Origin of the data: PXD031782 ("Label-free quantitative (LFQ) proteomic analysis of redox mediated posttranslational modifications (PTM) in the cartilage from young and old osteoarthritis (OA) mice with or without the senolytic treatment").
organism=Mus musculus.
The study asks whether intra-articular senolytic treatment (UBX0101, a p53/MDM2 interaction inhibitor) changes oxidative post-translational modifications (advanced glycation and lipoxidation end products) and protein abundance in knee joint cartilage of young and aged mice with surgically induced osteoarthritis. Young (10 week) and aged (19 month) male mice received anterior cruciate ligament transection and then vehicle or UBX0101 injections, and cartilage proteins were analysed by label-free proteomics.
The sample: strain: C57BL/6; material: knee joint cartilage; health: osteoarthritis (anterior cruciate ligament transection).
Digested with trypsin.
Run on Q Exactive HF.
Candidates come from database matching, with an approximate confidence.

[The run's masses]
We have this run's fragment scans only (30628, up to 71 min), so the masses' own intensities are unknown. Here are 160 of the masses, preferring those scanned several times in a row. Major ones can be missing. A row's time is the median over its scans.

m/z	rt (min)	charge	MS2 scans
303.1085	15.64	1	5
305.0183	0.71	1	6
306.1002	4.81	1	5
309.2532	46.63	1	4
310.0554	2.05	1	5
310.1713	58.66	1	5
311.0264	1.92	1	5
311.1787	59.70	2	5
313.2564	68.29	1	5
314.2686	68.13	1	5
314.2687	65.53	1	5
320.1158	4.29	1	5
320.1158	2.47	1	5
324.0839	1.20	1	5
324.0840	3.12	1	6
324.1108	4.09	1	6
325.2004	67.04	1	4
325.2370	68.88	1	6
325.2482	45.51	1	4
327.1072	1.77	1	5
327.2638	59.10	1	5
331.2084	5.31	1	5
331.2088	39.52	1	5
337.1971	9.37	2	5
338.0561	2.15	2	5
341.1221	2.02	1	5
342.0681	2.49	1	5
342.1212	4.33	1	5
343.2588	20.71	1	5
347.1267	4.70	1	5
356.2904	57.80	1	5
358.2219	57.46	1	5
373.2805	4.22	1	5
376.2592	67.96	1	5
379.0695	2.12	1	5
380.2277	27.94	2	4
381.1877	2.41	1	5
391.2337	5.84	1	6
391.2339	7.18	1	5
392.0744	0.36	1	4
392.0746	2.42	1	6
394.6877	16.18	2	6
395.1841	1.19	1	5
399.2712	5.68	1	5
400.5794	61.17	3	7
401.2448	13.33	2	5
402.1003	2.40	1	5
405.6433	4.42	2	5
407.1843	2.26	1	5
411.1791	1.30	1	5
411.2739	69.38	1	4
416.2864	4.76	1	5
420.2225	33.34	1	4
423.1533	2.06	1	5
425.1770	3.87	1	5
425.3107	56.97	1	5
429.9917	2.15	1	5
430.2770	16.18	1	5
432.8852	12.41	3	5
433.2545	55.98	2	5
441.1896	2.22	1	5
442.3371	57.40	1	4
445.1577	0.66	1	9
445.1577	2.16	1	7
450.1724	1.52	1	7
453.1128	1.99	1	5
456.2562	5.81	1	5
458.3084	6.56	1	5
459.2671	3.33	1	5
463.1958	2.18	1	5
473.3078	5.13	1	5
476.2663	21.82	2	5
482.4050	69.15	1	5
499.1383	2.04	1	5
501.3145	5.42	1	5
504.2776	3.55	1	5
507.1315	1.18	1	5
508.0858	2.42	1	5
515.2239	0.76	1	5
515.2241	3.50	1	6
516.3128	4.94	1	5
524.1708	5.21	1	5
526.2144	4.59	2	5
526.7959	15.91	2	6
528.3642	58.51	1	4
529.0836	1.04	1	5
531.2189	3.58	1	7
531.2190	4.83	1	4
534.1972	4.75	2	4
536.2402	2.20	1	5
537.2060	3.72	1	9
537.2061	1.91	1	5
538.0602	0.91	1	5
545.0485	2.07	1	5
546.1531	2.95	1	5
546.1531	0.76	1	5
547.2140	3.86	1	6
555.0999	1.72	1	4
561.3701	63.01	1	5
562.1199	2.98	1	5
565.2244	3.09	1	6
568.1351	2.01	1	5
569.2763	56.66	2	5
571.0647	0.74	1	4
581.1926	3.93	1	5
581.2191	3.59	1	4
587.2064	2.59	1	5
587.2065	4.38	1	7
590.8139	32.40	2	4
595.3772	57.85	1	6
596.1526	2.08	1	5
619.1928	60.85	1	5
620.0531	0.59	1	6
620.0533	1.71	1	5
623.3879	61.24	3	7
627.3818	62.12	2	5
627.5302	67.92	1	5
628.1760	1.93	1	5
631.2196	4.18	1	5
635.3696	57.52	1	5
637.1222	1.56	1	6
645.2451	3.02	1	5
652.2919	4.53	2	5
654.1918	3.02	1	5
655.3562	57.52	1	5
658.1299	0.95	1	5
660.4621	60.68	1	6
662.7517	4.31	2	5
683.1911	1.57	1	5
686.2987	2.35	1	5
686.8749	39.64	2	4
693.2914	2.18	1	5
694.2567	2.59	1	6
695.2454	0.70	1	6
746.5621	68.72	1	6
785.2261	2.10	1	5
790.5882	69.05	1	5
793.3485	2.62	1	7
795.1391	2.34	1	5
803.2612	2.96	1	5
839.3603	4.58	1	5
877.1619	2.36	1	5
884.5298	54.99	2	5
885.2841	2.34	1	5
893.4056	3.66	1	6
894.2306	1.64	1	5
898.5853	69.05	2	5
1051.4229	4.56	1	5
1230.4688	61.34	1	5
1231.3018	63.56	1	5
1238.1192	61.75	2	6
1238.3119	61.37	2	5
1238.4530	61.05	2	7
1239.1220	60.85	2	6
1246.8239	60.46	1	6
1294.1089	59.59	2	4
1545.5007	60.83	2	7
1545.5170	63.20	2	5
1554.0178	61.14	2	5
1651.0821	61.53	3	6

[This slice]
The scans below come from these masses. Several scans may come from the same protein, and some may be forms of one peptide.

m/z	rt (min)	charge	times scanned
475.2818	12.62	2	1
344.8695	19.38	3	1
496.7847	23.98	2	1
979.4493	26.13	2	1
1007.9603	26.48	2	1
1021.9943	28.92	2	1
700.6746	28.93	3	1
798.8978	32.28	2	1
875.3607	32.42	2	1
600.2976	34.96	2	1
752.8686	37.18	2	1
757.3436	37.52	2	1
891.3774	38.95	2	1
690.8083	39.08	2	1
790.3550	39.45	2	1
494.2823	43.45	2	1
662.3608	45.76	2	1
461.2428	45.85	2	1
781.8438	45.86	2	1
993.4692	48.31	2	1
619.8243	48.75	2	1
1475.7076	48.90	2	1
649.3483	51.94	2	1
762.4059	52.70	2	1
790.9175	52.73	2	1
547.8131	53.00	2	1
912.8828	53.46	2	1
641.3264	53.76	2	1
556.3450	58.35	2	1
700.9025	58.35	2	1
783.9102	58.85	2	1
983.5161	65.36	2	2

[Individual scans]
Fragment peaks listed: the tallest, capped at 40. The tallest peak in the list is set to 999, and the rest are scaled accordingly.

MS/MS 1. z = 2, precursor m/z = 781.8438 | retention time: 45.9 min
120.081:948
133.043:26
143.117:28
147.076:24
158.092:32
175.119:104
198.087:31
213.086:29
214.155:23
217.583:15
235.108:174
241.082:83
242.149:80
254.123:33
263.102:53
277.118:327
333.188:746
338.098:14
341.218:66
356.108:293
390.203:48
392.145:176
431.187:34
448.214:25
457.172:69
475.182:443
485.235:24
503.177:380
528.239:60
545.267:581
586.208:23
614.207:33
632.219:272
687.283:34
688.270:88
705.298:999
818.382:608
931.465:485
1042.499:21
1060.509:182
Candidates, best first:
1) [-17.0265]-QEDFELLC[+57.0215]PDGTR	firm, 99%
Ion assignments: 175.119 y1; 333.188 y3; 448.214 y4; 545.267 y5; 705.298 y6; 818.382 y7; 931.465 y8; 1060.509 y9; 241.082 b2; 356.108 b3; 503.177 b4; 632.219 b5; 158.092 y1-NH3; 431.187 y4-NH3; 528.239 y5-NH3; 687.283 y6-H2O; 688.270 y6-NH3; 1042.499 y9-H2O; 338.098 b3-H2O; 614.207 b5-H2O; 213.086 a2; 475.182 a4; 235.108 internal-DF-CO; 263.102 internal-DF; 277.118 internal-FE; 390.203 internal-FEL; 392.145 internal-EDF; 120.081 immonium F; 133.043 immonium C(cam)

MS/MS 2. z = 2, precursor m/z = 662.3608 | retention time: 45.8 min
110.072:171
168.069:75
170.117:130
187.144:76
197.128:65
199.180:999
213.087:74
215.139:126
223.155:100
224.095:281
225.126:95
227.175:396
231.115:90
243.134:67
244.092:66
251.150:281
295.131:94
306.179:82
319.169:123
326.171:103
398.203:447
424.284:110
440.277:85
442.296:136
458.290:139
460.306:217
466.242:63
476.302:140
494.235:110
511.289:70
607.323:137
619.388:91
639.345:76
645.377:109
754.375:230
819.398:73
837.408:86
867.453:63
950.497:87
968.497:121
Candidates, best first:
1) LLETIDQLHLE	firm, 99%
Ion assignments: 398.203 y3; 511.289 y4; 639.345 y5; 754.375 y6; 867.453 y7; 968.497 y8; 227.175 b2; 243.134 y2-H2O; 950.497 y8-H2O; 199.180 a2; 187.144 internal-TI-CO; 197.128 internal-TI-H2O; 215.139 internal-TI; 223.155 internal-LH-CO; 244.092 internal-DQ; 251.150 internal-LH; 494.235 internal-DQLH; 110.072 immonium H

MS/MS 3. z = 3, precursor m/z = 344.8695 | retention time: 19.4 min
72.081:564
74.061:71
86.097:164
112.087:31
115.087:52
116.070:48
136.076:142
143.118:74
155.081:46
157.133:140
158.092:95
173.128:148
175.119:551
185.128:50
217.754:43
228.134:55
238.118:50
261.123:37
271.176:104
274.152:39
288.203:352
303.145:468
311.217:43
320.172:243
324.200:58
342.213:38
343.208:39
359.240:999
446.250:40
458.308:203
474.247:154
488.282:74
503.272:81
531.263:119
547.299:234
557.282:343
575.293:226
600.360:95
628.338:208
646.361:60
Candidates, best first:
1) YRPGTVALR	firm, 99%
Ion assignments: 175.119 y1; 288.203 y2; 359.240 y3; 458.308 y4; 320.172 b2; 474.247 b4; 575.293 b5; 158.092 y1-NH3; 271.176 y2-NH3; 342.213 y3-NH3; 303.145 b2-NH3; 557.282 b5-H2O; 446.250 a4; 547.299 a5; 155.081 internal-PG; 157.133 internal-AL-CO; 185.128 internal-AL; 72.081 immonium V; 74.061 immonium T; 86.097 immonium L/I; 112.087 immonium R-NH3; 136.076 immonium Y

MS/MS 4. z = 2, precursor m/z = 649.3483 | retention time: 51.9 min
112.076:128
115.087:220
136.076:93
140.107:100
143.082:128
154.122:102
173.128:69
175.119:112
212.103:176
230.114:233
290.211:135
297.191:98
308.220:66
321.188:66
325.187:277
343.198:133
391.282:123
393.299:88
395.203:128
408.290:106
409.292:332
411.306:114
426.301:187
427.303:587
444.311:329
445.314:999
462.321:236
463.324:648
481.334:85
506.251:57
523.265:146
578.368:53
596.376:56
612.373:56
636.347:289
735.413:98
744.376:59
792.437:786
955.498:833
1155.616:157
Candidates, best first:
1) [+43.0058]-VSIYGVIQGYR	good, 85%
2) something else	speculative, 15%
Ion assignments: 175.119 y1; 395.203 y3; 523.265 y4; 636.347 y5; 735.413 y6; 792.437 y7; 955.498 y8; 1155.616 y10; 143.082 b1; 230.114 b2; 343.198 b3; 212.103 b2-H2O; 325.187 b3-H2O; 115.087 a1; 136.076 immonium Y

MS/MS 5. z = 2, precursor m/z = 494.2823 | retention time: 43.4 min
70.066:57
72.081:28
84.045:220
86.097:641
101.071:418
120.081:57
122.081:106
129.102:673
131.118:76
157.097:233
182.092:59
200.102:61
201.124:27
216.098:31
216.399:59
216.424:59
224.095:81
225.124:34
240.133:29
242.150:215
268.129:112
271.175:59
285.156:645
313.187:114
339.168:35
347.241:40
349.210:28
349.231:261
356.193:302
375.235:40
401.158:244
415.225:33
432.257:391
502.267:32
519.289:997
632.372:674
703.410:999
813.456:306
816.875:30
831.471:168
Candidates, best first:
1) [+43.0058]-IQALSGSLR	good, 90%
Ion assignments: 375.235 y3; 432.257 y4; 519.289 y5; 632.372 y6; 703.410 y7; 831.471 y8; 157.097 b1; 285.156 b2; 356.193 b3; 271.175 y2-NH3; 502.267 y5-NH3; 268.129 b2-NH3; 339.168 b3-NH3; 129.102 a1; 200.102 internal-QA; 201.124 internal-LS; 313.187 internal-QAL; 84.045 immonium Q-NH3; 86.097 immonium L/I; 101.071 immonium Q

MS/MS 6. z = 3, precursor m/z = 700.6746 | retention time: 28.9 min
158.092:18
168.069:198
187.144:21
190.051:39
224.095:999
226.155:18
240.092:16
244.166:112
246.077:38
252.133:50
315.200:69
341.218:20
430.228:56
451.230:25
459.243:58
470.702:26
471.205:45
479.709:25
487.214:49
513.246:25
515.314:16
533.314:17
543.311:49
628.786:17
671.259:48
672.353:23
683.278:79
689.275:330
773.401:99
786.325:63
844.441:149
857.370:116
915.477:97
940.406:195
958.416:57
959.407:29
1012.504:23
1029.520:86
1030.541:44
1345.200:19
Candidates, best first:
1) [+57.0215]-GDKESDPATINAATEIDAPK	fair, 70%
2) something else	speculative, 30%
Ion assignments: 244.166 y2; 315.200 y3; 430.228 y4; 543.311 y5; 672.353 y6; 773.401 y7; 844.441 y8; 915.477 y9; 1029.520 y10; 487.214 b4; 689.275 b6; 786.325 b7; 857.370 b8; 958.416 b9; 479.709 b9²⁺; 628.786 b12²⁺; 226.155 y2-H2O; 1012.504 y10-NH3; 671.259 b6-H2O; 940.406 b9-H2O; 470.702 b9-H2O²⁺; 471.205 b9-NH3²⁺

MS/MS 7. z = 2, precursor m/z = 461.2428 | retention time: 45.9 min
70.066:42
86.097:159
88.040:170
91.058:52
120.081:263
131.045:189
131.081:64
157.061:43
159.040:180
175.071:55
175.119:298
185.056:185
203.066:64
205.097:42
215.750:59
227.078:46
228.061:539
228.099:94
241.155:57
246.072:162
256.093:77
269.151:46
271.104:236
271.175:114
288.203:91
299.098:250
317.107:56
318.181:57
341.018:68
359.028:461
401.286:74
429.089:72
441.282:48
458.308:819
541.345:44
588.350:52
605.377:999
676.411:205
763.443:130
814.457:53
Candidates, best first:
1) [+43.0058]-DSAFGLLR	good, 90%
Ion assignments: 175.119 y1; 288.203 y2; 401.286 y3; 458.308 y4; 605.377 y5; 676.411 y6; 763.443 y7; 159.040 b1; 246.072 b2; 317.107 b3; 271.175 y2-NH3; 441.282 y4-NH3; 588.350 y5-NH3; 228.061 b2-H2O; 299.098 b3-H2O; 131.045 a1; 205.097 internal-FG; 318.181 internal-FGL; 86.097 immonium L/I; 88.040 immonium D; 120.081 immonium F

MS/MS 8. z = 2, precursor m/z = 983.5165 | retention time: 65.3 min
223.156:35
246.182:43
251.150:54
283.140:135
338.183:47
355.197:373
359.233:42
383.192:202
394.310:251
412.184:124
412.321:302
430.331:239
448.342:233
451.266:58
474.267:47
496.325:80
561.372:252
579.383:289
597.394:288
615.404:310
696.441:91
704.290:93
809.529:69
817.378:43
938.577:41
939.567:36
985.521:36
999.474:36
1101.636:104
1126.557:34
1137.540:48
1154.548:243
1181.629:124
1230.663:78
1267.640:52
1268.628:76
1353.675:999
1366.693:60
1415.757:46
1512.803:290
Candidates, best first:
1) [-17.0265]-QTGLAPGQEYEISLHIVK	firm, 99%
Ion assignments: 246.182 y2; 496.325 y4; 696.441 y6; 809.529 y7; 938.577 y8; 1101.636 y9; 1230.663 y10; 1415.757 y12; 1512.803 y13; 383.192 b4; 355.197 a4

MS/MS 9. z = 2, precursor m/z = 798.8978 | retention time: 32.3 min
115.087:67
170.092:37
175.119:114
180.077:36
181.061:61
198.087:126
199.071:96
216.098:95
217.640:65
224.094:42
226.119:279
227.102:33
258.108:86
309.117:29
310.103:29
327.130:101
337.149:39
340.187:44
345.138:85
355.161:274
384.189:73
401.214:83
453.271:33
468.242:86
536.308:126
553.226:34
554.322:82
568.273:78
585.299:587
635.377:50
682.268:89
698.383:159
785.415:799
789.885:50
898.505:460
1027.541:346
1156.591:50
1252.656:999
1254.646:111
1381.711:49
Candidates, best first:
1) QSEPQEISLPSPER	firm, 99%
Ion assignments: 175.119 y1; 401.214 y3; 585.299 y5; 698.383 y6; 785.415 y7; 898.505 y8; 1027.541 y9; 1252.656 y11; 216.098 b2; 345.138 b3; 384.189 y3-NH3; 568.273 y5-NH3; 198.087 b2-H2O; 199.071 b2-NH3; 327.130 b3-H2O; 553.226 b5-NH3; 682.268 b6-NH3; 789.885 precursor-H2O²⁺; 226.119 internal-PQ; 227.102 internal-EP; 258.108 internal-QE; 337.149 internal-EPQ-H2O; 355.161 internal-EPQ; 468.242 internal-PQEI

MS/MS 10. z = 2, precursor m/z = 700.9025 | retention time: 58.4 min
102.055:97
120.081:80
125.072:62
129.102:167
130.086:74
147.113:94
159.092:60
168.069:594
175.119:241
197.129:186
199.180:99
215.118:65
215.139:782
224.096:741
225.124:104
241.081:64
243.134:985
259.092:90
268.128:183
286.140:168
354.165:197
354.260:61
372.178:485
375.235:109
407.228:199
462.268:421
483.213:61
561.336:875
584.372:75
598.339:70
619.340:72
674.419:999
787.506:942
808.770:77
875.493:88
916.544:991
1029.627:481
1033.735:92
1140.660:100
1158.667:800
Candidates, best first:
1) LEELELLVSSLR	firm, 99%
Ion assignments: 175.119 y1; 375.235 y3; 462.268 y4; 561.336 y5; 674.419 y6; 787.506 y7; 916.544 y8; 1029.627 y9; 1158.667 y10; 243.134 b2; 372.178 b3; 1140.660 y10-H2O; 225.124 b2-H2O; 354.165 b3-H2O; 215.139 a2; 241.081 internal-EE-H2O; 259.092 internal-EE; 102.055 immonium E

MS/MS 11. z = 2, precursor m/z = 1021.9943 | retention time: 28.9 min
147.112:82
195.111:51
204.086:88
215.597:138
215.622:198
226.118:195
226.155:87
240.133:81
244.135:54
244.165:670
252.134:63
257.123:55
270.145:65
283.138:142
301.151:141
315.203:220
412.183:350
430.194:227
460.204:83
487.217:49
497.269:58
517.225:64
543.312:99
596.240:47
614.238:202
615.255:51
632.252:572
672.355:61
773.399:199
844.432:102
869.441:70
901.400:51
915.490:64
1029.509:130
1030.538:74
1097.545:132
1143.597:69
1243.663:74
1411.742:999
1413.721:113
Candidates, best first:
1) GDKESDPATINAATEIDAPK	firm, 99%
Ion assignments: 147.112 y1; 244.165 y2; 315.203 y3; 543.312 y5; 672.355 y6; 773.399 y7; 844.432 y8; 1029.509 y10; 1243.663 y12; 1411.742 y14; 301.151 b3; 430.194 b4; 517.225 b5; 632.252 b6; 226.155 y2-H2O; 283.138 b3-H2O; 412.183 b4-H2O; 614.238 b6-H2O; 252.134 internal-PAT-H2O; 257.123 internal-NAA; 270.145 internal-PAT; 460.204 internal-DKES; 497.269 internal-PATIN

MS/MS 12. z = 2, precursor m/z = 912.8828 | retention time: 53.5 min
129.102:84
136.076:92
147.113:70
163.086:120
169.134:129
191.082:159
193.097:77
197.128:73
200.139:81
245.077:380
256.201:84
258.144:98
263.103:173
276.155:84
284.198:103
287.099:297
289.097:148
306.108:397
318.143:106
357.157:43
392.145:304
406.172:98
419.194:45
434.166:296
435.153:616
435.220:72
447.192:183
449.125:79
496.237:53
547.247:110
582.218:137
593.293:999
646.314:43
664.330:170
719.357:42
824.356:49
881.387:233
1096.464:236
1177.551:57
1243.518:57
Candidates, best first:
1) [+43.0058]-FDEFFSQGC[+57.0215]APGYEK	good, 90%
Ion assignments: 147.113 y1; 276.155 y2; 496.237 y4; 593.293 y5; 664.330 y6; 824.356 y7; 881.387 y8; 1096.464 y10; 1243.518 y11; 191.082 b1; 306.108 b2; 435.153 b3; 582.218 b4; 129.102 y1-H2O; 258.144 y2-H2O; 646.314 y6-H2O; 163.086 a1; 245.077 internal-DE; 289.097 internal-GC[+57.0215]A; 318.143 internal-PGY; 392.145 internal-DEF; 136.076 immonium Y

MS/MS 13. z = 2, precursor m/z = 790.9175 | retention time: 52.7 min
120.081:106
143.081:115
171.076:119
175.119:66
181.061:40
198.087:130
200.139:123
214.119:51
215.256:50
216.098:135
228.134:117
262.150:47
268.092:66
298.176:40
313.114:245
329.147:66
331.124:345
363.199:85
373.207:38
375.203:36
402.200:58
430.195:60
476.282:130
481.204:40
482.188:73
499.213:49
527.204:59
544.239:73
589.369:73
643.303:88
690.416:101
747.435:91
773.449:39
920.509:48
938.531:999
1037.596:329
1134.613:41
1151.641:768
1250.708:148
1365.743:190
Candidates, best first:
1) [+57.0215]-GTDVNVFTTILTSR	fair, 65%
2) something else	speculative, 35%
Ion assignments: 175.119 y1; 262.150 y2; 363.199 y3; 476.282 y4; 589.369 y5; 690.416 y6; 938.531 y8; 1037.596 y9; 1151.641 y10; 1250.708 y11; 1365.743 y12; 216.098 b2; 331.124 b3; 430.195 b4; 544.239 b5; 643.303 b6; 773.449 y7-H2O; 920.509 y8-H2O; 1134.613 y10-NH3; 198.087 b2-H2O; 313.114 b3-H2O; 527.204 b5-NH3; 402.200 a4; 214.119 internal-VN; 329.147 internal-DVN; 120.081 immonium F

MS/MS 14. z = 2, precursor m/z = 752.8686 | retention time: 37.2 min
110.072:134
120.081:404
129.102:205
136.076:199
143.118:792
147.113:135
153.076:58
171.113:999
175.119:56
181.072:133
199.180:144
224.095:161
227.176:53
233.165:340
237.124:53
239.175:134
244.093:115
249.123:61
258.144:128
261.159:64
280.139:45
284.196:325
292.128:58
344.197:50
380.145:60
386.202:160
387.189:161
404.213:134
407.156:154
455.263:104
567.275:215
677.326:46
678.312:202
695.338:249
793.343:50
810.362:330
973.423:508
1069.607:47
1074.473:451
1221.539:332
Candidates, best first:
1) AVLFTYDQYQEK	firm, 99%
Ion assignments: 147.113 y1; 404.213 y3; 567.275 y4; 695.338 y5; 810.362 y6; 973.423 y7; 1074.473 y8; 1221.539 y9; 171.113 b2; 284.196 b3; 129.102 y1-H2O; 258.144 y2-H2O; 386.202 y3-H2O; 387.189 y3-NH3; 677.326 y5-H2O; 678.312 y5-NH3; 143.118 a2; 233.165 internal-LF-CO; 244.093 internal-DQ; 249.123 internal-FT; 261.159 internal-LF; 292.128 internal-QY; 380.145 internal-TYD; 407.156 internal-YDQ; 120.081 immonium F; 136.076 immonium Y

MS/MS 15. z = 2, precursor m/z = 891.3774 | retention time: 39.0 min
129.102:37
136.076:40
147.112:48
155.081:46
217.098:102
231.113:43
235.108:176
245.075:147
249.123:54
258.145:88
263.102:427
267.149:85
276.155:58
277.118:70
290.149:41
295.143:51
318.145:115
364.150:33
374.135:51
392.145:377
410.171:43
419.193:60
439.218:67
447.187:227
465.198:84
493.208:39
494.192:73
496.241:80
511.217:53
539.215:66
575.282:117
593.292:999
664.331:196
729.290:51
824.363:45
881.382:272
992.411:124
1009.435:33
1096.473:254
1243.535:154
Compared with scan 12, the neutral mass is about 43.01 Da lighter. The peaks in common include that scan's y2, y4, y5, y6, y7, y8, y10 and y11. Moved by the same mass: scan 12's b2 to 263.102, b3 to 392.145, b4 to 539.215.
Candidates, best first:
1) FDEFFSQGC[+57.0215]APGYEK	firm, 99%
Ion assignments: 147.112 y1; 276.155 y2; 439.218 y3; 496.241 y4; 593.292 y5; 664.331 y6; 824.363 y7; 881.382 y8; 1009.435 y9; 1096.473 y10; 1243.535 y11; 263.102 b2; 392.145 b3; 539.215 b4; 129.102 y1-H2O; 258.145 y2-H2O; 575.282 y5-H2O; 992.411 y9-NH3; 374.135 b3-H2O; 235.108 a2; 364.150 a3; 511.217 a4; 155.081 internal-PG; 245.075 internal-DE; 249.123 internal-EF-CO; 267.149 internal-FF-CO; 277.118 internal-EF; 295.143 internal-FF; 318.145 internal-PGY; 447.187 internal-PGYE; 136.076 immonium Y

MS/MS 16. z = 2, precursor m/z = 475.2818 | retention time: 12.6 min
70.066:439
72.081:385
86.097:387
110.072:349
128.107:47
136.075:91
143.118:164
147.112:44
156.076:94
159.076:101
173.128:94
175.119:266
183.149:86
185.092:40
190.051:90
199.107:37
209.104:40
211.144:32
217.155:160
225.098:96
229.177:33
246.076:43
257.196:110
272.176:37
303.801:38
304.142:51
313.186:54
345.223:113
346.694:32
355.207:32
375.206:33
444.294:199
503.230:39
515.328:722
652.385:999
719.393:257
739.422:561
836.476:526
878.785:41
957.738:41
Candidates, best first:
1) IPSHAVVAR	firm, 99%
Ion assignments: 175.119 y1; 345.223 y3; 444.294 y4; 515.328 y5; 652.385 y6; 739.422 y7; 836.476 y8; 211.144 b2; 183.149 a2; 185.092 internal-PS; 209.104 internal-HA; 225.098 internal-SH; 70.066 immonium P; 72.081 immonium V; 86.097 immonium L/I; 110.072 immonium H

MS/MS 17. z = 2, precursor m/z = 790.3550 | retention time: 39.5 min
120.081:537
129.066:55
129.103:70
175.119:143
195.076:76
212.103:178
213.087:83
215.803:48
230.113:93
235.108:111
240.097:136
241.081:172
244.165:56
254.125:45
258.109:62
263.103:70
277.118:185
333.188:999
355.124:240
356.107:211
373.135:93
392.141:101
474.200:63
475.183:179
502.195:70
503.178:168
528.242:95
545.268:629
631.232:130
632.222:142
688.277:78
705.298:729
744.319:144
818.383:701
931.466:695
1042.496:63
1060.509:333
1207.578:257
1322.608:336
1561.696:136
Compared with scan 1, the neutral mass is about 17.02 Da heavier. The peaks in common include that scan's y1, y3, y5, y6, y7, y8 and y9. Shifted by that mass: that scan's b2 to 258.109, b3 to 373.135.
Candidates, best first:
1) QEDFELLC[+57.0215]PDGTR	firm, 99%
Ion assignments: 175.119 y1; 333.188 y3; 545.268 y5; 705.298 y6; 818.383 y7; 931.466 y8; 1060.509 y9; 1207.578 y10; 1322.608 y11; 258.109 b2; 373.135 b3; 528.242 y5-NH3; 688.277 y6-NH3; 1042.496 y9-H2O; 240.097 b2-H2O; 241.081 b2-NH3; 355.124 b3-H2O; 356.107 b3-NH3; 502.195 b4-H2O; 503.178 b4-NH3; 631.232 b5-H2O; 632.222 b5-NH3; 744.319 b6-H2O; 230.113 a2; 213.087 internal-PD; 235.108 internal-DF-CO; 263.103 internal-DF; 277.118 internal-FE; 120.081 immonium F

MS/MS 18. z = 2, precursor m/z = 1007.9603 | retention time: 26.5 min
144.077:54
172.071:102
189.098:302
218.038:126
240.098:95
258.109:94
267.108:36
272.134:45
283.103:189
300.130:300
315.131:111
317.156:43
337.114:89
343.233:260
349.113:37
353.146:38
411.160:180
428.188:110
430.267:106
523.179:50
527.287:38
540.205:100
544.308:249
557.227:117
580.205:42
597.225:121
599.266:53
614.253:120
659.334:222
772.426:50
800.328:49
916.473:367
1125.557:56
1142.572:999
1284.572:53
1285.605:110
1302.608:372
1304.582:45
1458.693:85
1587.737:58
Candidates, best first:
1) [+57.0215]-NQQEGVC[+57.0215]PEGSIDNSPVK	tentative, 60%
2) something else	tentative, 40%
Ion assignments: 343.233 y3; 430.267 y4; 544.308 y5; 659.334 y6; 772.426 y7; 916.473 y9; 1142.572 y11; 1302.608 y12; 1458.693 y14; 1587.737 y15; 172.071 b1; 300.130 b2; 428.188 b3; 557.227 b4; 614.253 b5; 527.287 y5-NH3; 1125.557 y11-NH3; 1284.572 y12-H2O; 283.103 b2-NH3; 411.160 b3-NH3; 540.205 b4-NH3; 597.225 b5-NH3; 144.077 a1; 272.134 a2; 240.098 internal-QE-H2O; 258.109 internal-QE; 315.131 internal-QEG; 599.266 internal-PEGSID

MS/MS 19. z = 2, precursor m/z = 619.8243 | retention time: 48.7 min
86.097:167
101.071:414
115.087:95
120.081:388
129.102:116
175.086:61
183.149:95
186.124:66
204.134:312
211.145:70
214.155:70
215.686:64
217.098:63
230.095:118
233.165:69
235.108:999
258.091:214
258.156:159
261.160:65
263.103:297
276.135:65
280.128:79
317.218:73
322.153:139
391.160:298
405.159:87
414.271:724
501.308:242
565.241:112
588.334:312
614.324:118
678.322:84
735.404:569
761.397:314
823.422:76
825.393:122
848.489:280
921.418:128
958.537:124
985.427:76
Candidates, best first:
1) DFQLFSSPLGK	firm, 99%
Ion assignments: 204.134 y2; 317.218 y3; 414.271 y4; 501.308 y5; 588.334 y6; 735.404 y7; 848.489 y8; 263.103 b2; 391.160 b3; 129.102 y1-H2O; 186.124 y2-H2O; 958.537 y9-H2O; 235.108 a2; 183.149 internal-PL-CO; 211.145 internal-PL; 233.165 internal-LF-CO; 261.160 internal-LF; 276.135 internal-FQ; 86.097 immonium L/I; 101.071 immonium Q; 120.081 immonium F

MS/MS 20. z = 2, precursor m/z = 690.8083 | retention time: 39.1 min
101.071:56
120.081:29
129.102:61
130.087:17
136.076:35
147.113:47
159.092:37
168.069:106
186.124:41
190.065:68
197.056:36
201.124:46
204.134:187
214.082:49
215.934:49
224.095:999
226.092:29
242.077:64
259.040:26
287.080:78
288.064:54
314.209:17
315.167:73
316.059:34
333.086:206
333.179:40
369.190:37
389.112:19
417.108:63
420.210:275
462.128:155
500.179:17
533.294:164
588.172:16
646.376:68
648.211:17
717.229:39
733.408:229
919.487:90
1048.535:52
Candidates, best first:
1) [+57.0215]-C[+57.0215]DEWSIISEGK	fair, 75%
2) something else	speculative, 25%
Ion assignments: 147.113 y1; 204.134 y2; 333.179 y3; 420.210 y4; 533.294 y5; 646.376 y6; 733.408 y7; 919.487 y8; 1048.535 y9; 333.086 b2; 462.128 b3; 648.211 b4; 129.102 y1-H2O; 130.087 y1-NH3; 186.124 y2-H2O; 315.167 y3-H2O; 717.229 b5-H2O; 190.065 a1; 201.124 internal-SI; 314.209 internal-SII; 159.092 immonium W

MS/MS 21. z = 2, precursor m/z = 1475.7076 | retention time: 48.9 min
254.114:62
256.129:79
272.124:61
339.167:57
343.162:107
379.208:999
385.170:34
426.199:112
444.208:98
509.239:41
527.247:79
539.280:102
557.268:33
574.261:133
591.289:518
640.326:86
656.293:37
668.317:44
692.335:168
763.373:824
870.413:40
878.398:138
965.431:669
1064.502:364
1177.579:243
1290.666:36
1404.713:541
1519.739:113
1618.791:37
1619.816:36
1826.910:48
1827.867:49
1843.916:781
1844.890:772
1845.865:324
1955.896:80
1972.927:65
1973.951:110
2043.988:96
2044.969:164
Candidates, best first:
1) TISTTATTEAEPEVDNLLVSDATPDGFR	firm, 99%
Ion assignments: 379.208 y3; 591.289 y5; 692.335 y6; 763.373 y7; 878.398 y8; 965.431 y9; 1064.502 y10; 1177.579 y11; 1290.666 y12; 1404.713 y13; 1519.739 y14; 1618.791 y15; 1844.890 y17; 1973.951 y18; 2044.969 y19; 574.261 y5-NH3; 1826.910 y17-H2O; 1827.867 y17-NH3; 343.162 internal-DNL; 385.170 internal-DATP

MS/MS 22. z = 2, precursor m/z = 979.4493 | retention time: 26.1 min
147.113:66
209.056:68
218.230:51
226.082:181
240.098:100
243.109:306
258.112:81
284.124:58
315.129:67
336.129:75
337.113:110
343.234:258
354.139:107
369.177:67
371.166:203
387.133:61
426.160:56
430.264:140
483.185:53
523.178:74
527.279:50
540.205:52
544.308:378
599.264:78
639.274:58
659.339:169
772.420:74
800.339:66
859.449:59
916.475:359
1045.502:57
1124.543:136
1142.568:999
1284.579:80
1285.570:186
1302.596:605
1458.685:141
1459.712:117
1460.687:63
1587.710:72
Candidates, best first:
1) NQQEGVC[+57.0215]PEGSIDNSPVK	firm, 99%
Ion assignments: 147.113 y1; 343.234 y3; 430.264 y4; 544.308 y5; 659.339 y6; 772.420 y7; 859.449 y8; 916.475 y9; 1045.502 y10; 1142.568 y11; 1302.596 y12; 1458.685 y14; 243.109 b2; 371.166 b3; 527.279 y5-NH3; 1124.543 y11-H2O; 1284.579 y12-H2O; 1285.570 y12-NH3; 226.082 b2-NH3; 354.139 b3-NH3; 483.185 b4-NH3; 540.205 b5-NH3; 639.274 b6-NH3; 284.124 internal-PEG; 315.129 internal-QEG; 387.133 internal-C[+57.0215]PE; 599.264 internal-PEGSID

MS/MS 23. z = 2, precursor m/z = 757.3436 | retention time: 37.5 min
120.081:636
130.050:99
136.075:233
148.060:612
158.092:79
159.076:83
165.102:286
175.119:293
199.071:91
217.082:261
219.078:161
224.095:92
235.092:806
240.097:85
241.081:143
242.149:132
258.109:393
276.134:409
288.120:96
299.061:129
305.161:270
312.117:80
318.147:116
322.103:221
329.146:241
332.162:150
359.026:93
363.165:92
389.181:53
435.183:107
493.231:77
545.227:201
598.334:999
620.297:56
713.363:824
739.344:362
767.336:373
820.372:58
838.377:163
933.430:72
Candidates, best first:
1) FQSSAVM[+15.9949]ALQEASE	firm, 99%
Ion assignments: 148.060 y1; 235.092 y2; 276.134 b2; 363.165 b3; 620.297 b6; 767.336 b7; 838.377 b8; 130.050 y1-H2O; 217.082 y2-H2O; 288.120 y3-H2O; 545.227 y5-H2O; 820.372 b8-H2O; 739.344 a7; 318.147 internal-AVM[+15.9949]; 329.146 internal-QEA; 332.162 internal-M[+15.9949]AL; 120.081 immonium F

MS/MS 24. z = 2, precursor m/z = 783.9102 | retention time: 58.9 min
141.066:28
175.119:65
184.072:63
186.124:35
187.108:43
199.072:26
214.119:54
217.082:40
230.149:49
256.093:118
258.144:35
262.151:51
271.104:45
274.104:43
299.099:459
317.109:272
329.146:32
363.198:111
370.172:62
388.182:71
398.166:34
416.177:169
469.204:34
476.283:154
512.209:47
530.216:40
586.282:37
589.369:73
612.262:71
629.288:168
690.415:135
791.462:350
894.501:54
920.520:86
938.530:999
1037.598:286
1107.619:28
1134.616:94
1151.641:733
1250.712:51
Candidates, best first:
1) [+43.0058]-GTDVNVFTTILTSR	fair, 75%
2) something else	speculative, 25%
Ion assignments: 175.119 y1; 262.151 y2; 363.198 y3; 476.283 y4; 589.369 y5; 690.415 y6; 791.462 y7; 938.530 y8; 1037.598 y9; 1151.641 y10; 1250.712 y11; 317.109 b3; 416.177 b4; 530.216 b5; 629.288 b6; 920.520 y8-H2O; 1134.616 y10-NH3; 184.072 b2-H2O; 299.099 b3-H2O; 398.166 b4-H2O; 512.209 b5-H2O; 612.262 b6-NH3; 388.182 a4; 186.124 internal-VN-CO; 199.072 internal-TD-H2O; 214.119 internal-VN; 217.082 internal-TD; 329.146 internal-DVN

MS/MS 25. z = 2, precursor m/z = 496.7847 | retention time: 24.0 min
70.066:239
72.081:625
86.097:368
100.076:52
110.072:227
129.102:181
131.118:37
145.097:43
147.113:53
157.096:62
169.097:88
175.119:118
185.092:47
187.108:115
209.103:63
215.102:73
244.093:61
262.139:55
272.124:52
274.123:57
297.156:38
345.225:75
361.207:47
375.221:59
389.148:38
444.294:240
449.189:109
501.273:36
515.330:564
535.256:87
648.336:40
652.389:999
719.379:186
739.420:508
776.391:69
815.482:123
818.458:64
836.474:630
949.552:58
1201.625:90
Compared with scan 16, this peptide measures about 43.01 Da heavier. Shared peaks include scan 16's y1, y3, y4, y5, y6, y7 and y8.
Candidates, best first:
1) [+43.0058]-IPSHAVVAR	good, 85%
2) something else	speculative, 15%
Ion assignments: 175.119 y1; 345.225 y3; 444.294 y4; 515.330 y5; 652.389 y6; 739.420 y7; 836.474 y8; 157.096 b1; 818.458 b8; 361.207 y7-H2O²⁺; 129.102 a1; 185.092 internal-PS; 209.103 internal-HA; 70.066 immonium P; 72.081 immonium V; 86.097 immonium L/I; 110.072 immonium H

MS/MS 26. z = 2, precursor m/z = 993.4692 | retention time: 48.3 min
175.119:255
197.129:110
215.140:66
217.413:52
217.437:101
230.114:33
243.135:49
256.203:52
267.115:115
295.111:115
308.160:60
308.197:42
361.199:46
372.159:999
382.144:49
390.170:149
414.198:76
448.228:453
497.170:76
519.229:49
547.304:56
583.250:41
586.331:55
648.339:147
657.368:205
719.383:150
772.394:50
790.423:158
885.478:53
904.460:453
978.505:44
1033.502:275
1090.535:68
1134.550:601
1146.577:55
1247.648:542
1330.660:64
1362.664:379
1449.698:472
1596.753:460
Candidates, best first:
1) EIM[+15.9949]FSDITENAATVSWR	firm, 99%
Ion assignments: 175.119 y1; 361.199 y2; 448.228 y3; 547.304 y4; 648.339 y5; 719.383 y6; 790.423 y7; 904.460 y8; 1033.502 y9; 1134.550 y10; 1247.648 y11; 1362.664 y12; 1449.698 y13; 1596.753 y14; 243.135 b2; 390.170 b3; 372.159 b3-H2O; 519.229 b4-H2O; 215.140 a2; 267.115 internal-M[+15.9949]F-CO; 295.111 internal-M[+15.9949]F; 382.144 internal-M[+15.9949]FS; 497.170 internal-M[+15.9949]FSD

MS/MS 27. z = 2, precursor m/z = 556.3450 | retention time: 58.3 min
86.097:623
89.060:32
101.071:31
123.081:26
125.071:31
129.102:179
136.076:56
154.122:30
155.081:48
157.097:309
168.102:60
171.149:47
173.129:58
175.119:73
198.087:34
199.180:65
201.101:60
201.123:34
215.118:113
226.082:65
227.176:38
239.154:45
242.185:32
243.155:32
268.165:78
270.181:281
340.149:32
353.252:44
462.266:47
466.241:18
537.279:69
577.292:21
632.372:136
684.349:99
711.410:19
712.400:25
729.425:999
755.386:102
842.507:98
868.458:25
Candidates, best first:
1) [+43.0058]-LILPGLISSR	good, 90%
Ion assignments: 175.119 y1; 462.266 y4; 632.372 y6; 729.425 y7; 842.507 y8; 157.097 b1; 270.181 b2; 711.410 y7-H2O; 712.400 y7-NH3; 129.102 a1; 242.185 a2; 155.081 internal-PG; 173.129 internal-IS-CO; 199.180 internal-IL-CO; 201.123 internal-IS; 227.176 internal-IL; 268.165 internal-LPG; 86.097 immonium L/I

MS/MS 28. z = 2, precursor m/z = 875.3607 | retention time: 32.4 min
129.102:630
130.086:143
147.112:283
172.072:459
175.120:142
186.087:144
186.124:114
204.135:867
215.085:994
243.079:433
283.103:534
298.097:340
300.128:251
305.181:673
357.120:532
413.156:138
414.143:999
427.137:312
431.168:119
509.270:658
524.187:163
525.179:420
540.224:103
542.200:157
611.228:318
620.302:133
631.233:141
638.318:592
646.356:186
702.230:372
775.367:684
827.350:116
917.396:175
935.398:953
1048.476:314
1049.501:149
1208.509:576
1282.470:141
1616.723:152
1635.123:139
Candidates, best first:
1) C[+39.9949]VNGQC[+57.0215]IC[+57.0215]HEGFTGK	fair, 75%
2) something else	speculative, 25%
Ion assignments: 147.112 y1; 204.135 y2; 305.181 y3; 509.270 y5; 638.318 y6; 775.367 y7; 935.398 y8; 1048.476 y9; 1208.509 y10; 243.079 b2; 357.120 b3; 414.143 b4; 542.200 b5; 702.230 b6; 129.102 y1-H2O; 130.086 y1-NH3; 186.124 y2-H2O; 620.302 y6-H2O; 917.396 y8-H2O; 524.187 b5-H2O; 525.179 b5-NH3; 215.085 a2; 172.072 internal-NG; 186.087 internal-GQ; 298.097 internal-C[+57.0215]H; 300.128 internal-NGQ; 427.137 internal-C[+57.0215]HE; 540.224 internal-IC[+57.0215]HE

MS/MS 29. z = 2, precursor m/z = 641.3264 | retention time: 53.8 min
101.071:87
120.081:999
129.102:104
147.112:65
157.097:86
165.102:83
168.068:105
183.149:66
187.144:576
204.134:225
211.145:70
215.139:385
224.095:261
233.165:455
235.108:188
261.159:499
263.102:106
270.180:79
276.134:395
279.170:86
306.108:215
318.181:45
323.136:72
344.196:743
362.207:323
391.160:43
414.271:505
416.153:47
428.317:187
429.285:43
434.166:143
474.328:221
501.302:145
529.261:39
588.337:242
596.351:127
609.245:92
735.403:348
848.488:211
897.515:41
Compared with scan 19, the neutral mass is about 43.00 Da heavier. Recurring here: scan 19's y2, y4, y5, y6, y7 and y8. Shifted by that mass: that scan's b2 to 306.108, b3 to 434.166.
Candidates, best first:
1) [+43.0058]-DFQLFSSPLGK	fair, 75%
2) something else	speculative, 25%
Ion assignments: 147.112 y1; 204.134 y2; 414.271 y4; 501.302 y5; 588.337 y6; 735.403 y7; 848.488 y8; 306.108 b2; 434.166 b3; 129.102 y1-H2O; 416.153 b3-H2O; 101.071 immonium Q; 120.081 immonium F

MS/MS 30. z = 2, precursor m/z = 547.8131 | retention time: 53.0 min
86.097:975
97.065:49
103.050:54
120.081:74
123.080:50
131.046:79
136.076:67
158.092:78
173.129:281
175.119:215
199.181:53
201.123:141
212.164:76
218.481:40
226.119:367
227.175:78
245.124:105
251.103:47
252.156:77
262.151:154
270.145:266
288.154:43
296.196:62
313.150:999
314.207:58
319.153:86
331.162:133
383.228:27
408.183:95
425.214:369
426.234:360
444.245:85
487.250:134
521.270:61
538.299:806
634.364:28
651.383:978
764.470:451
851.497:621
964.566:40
Candidates, best first:
1) [+43.0058]-SLSLILYSR	good, 90%
Ion assignments: 175.119 y1; 262.151 y2; 425.214 y3; 538.299 y4; 651.383 y5; 764.470 y6; 851.497 y7; 131.046 b1; 331.162 b3; 444.245 b4; 158.092 y1-NH3; 245.124 y2-NH3; 408.183 y3-NH3; 521.270 y4-NH3; 634.364 y5-NH3; 226.119 b2-H2O; 313.150 b3-H2O; 426.234 b4-H2O; 103.050 a1; 173.129 internal-LS-CO; 199.181 internal-LI-CO; 201.123 internal-LS; 227.175 internal-LI; 251.103 internal-YS; 296.196 internal-LSL-H2O; 314.207 internal-LSL; 86.097 immonium L/I; 136.076 immonium Y

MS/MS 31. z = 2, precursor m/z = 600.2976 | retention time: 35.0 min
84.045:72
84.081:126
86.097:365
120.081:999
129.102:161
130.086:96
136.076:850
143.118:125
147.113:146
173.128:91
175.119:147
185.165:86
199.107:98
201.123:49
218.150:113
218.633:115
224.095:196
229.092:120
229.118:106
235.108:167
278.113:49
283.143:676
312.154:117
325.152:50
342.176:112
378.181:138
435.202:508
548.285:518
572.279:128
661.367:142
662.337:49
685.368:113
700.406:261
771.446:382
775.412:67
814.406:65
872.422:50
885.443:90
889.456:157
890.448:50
Candidates, best first:
1) FYNNILGC[+57.0215]AK	firm, 99%
Ion assignments: 147.113 y1; 218.150 y2; 378.181 y3; 435.202 y4; 548.285 y5; 661.367 y6; 775.412 y7; 889.456 y8; 129.102 y1-H2O; 130.086 y1-NH3; 201.123 y2-NH3; 872.422 y8-NH3; 283.143 a2; 229.092 internal-NN; 278.113 internal-YN; 342.176 internal-NNI; 84.081 immonium K-NH3; 86.097 immonium L/I; 120.081 immonium F; 136.076 immonium Y

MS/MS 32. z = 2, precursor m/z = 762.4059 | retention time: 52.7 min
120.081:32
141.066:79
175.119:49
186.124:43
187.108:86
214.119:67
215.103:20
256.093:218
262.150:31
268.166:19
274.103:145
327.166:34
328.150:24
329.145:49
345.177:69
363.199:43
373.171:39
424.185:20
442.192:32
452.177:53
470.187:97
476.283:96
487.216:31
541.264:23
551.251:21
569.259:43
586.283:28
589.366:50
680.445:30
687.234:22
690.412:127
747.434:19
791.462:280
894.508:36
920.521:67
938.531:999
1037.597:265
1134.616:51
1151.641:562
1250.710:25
Candidates, best first:
1) GTDVNVFTTILTSR	firm, 99%
Ion assignments: 175.119 y1; 262.150 y2; 363.199 y3; 476.283 y4; 589.366 y5; 690.412 y6; 791.462 y7; 938.531 y8; 1037.597 y9; 1151.641 y10; 1250.710 y11; 274.103 b3; 373.171 b4; 487.216 b5; 586.283 b6; 920.521 y8-H2O; 1134.616 y10-NH3; 141.066 b2-H2O; 256.093 b3-H2O; 470.187 b5-NH3; 569.259 b6-NH3; 345.177 a4; 186.124 internal-VN-CO; 187.108 internal-DV-CO; 214.119 internal-VN; 215.103 internal-DV; 329.145 internal-DVN; 120.081 immonium F

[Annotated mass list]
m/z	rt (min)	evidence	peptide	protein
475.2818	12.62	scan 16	IPSHAVVAR	Tf
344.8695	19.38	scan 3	YRPGTVALR	H3c2 (or a close relative)
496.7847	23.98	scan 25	[+43.0058]-IPSHAVVAR	Tf
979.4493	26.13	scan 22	NQQEGVC[+57.0215]PEGSIDNSPVK	Tf
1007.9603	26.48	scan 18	[+57.0215]-NQQEGVC[+57.0215]PEGSIDNSPVK (uncertain)	Tf, if the peptide is right
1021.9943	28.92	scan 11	GDKESDPATINAATEIDAPK	Tnc
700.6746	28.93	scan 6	[+57.0215]-GDKESDPATINAATEIDAPK (uncertain)	Tnc, if the peptide is right
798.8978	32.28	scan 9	QSEPQEISLPSPER	Tnc
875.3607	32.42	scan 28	C[+39.9949]VNGQC[+57.0215]IC[+57.0215]HEGFTGK (uncertain)	Tnc, if the peptide is right
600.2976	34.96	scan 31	FYNNILGC[+57.0215]AK	Omd
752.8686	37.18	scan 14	AVLFTYDQYQEK	Adipoq
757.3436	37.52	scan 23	FQSSAVM[+15.9949]ALQEASE	H3c2
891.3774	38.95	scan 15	FDEFFSQGC[+57.0215]APGYEK	Tf
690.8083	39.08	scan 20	[+57.0215]-C[+57.0215]DEWSIISEGK (uncertain)	Tf, if the peptide is right
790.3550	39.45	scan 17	QEDFELLC[+57.0215]PDGTR	Tf
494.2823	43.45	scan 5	[+43.0058]-IQALSGSLR	Tnc
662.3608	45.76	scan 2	LLETIDQLHLE	Actn2
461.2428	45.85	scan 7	[+43.0058]-DSAFGLLR	Tf
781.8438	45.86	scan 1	[-17.0265]-QEDFELLC[+57.0215]PDGTR	Tf
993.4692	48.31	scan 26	EIM[+15.9949]FSDITENAATVSWR	Tnc
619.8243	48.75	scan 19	DFQLFSSPLGK	Tf
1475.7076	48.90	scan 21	TISTTATTEAEPEVDNLLVSDATPDGFR	a variant or close relative of Tnc
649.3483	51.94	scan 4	[+43.0058]-VSIYGVIQGYR	Tnc
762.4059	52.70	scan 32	GTDVNVFTTILTSR	Anxa1
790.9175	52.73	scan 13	[+57.0215]-GTDVNVFTTILTSR (uncertain)	Anxa1, if the peptide is right
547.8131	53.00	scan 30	[+43.0058]-SLSLILYSR	Gc
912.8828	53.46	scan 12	[+43.0058]-FDEFFSQGC[+57.0215]APGYEK	Tf
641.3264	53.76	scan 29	[+43.0058]-DFQLFSSPLGK (uncertain)	Tf, if the peptide is right
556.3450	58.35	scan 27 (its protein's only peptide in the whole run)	[+43.0058]-LILPGLISSR	Selenbp2 (or a close relative) (rests on one peptide)
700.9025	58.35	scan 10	LEELELLVSSLR	Tnc
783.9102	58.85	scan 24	[+43.0058]-GTDVNVFTTILTSR (uncertain)	Anxa1, if the peptide is right
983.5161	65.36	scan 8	[-17.0265]-QTGLAPGQEYEISLHIVK	Tnc

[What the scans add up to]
- Scans 1, 7, 12, 15, 16, 17, 19, 22 and 25: 6 peptides of Serotransferrin (Tf, Q921I1). These scans cover residues 265-273, 300-310, 316-323, 344-361, 498-512 and 576-588 of its 697 residues. Scans 18, 20 and 29 may belong here too.
- Scans 3 and 23: 2 peptides of Histone H3.2 (H3c2, P84228). These scans cover residues 42-50 and 85-98 of its 136 residues. 1 of the peptides could also come from a close relative.
- Scans 4, 5, 8, 9, 10, 11, 21 and 26: 8 peptides of Tenascin (Tnc, Q80YX1) or of its close relatives. Scans 6 and 28 may belong here too.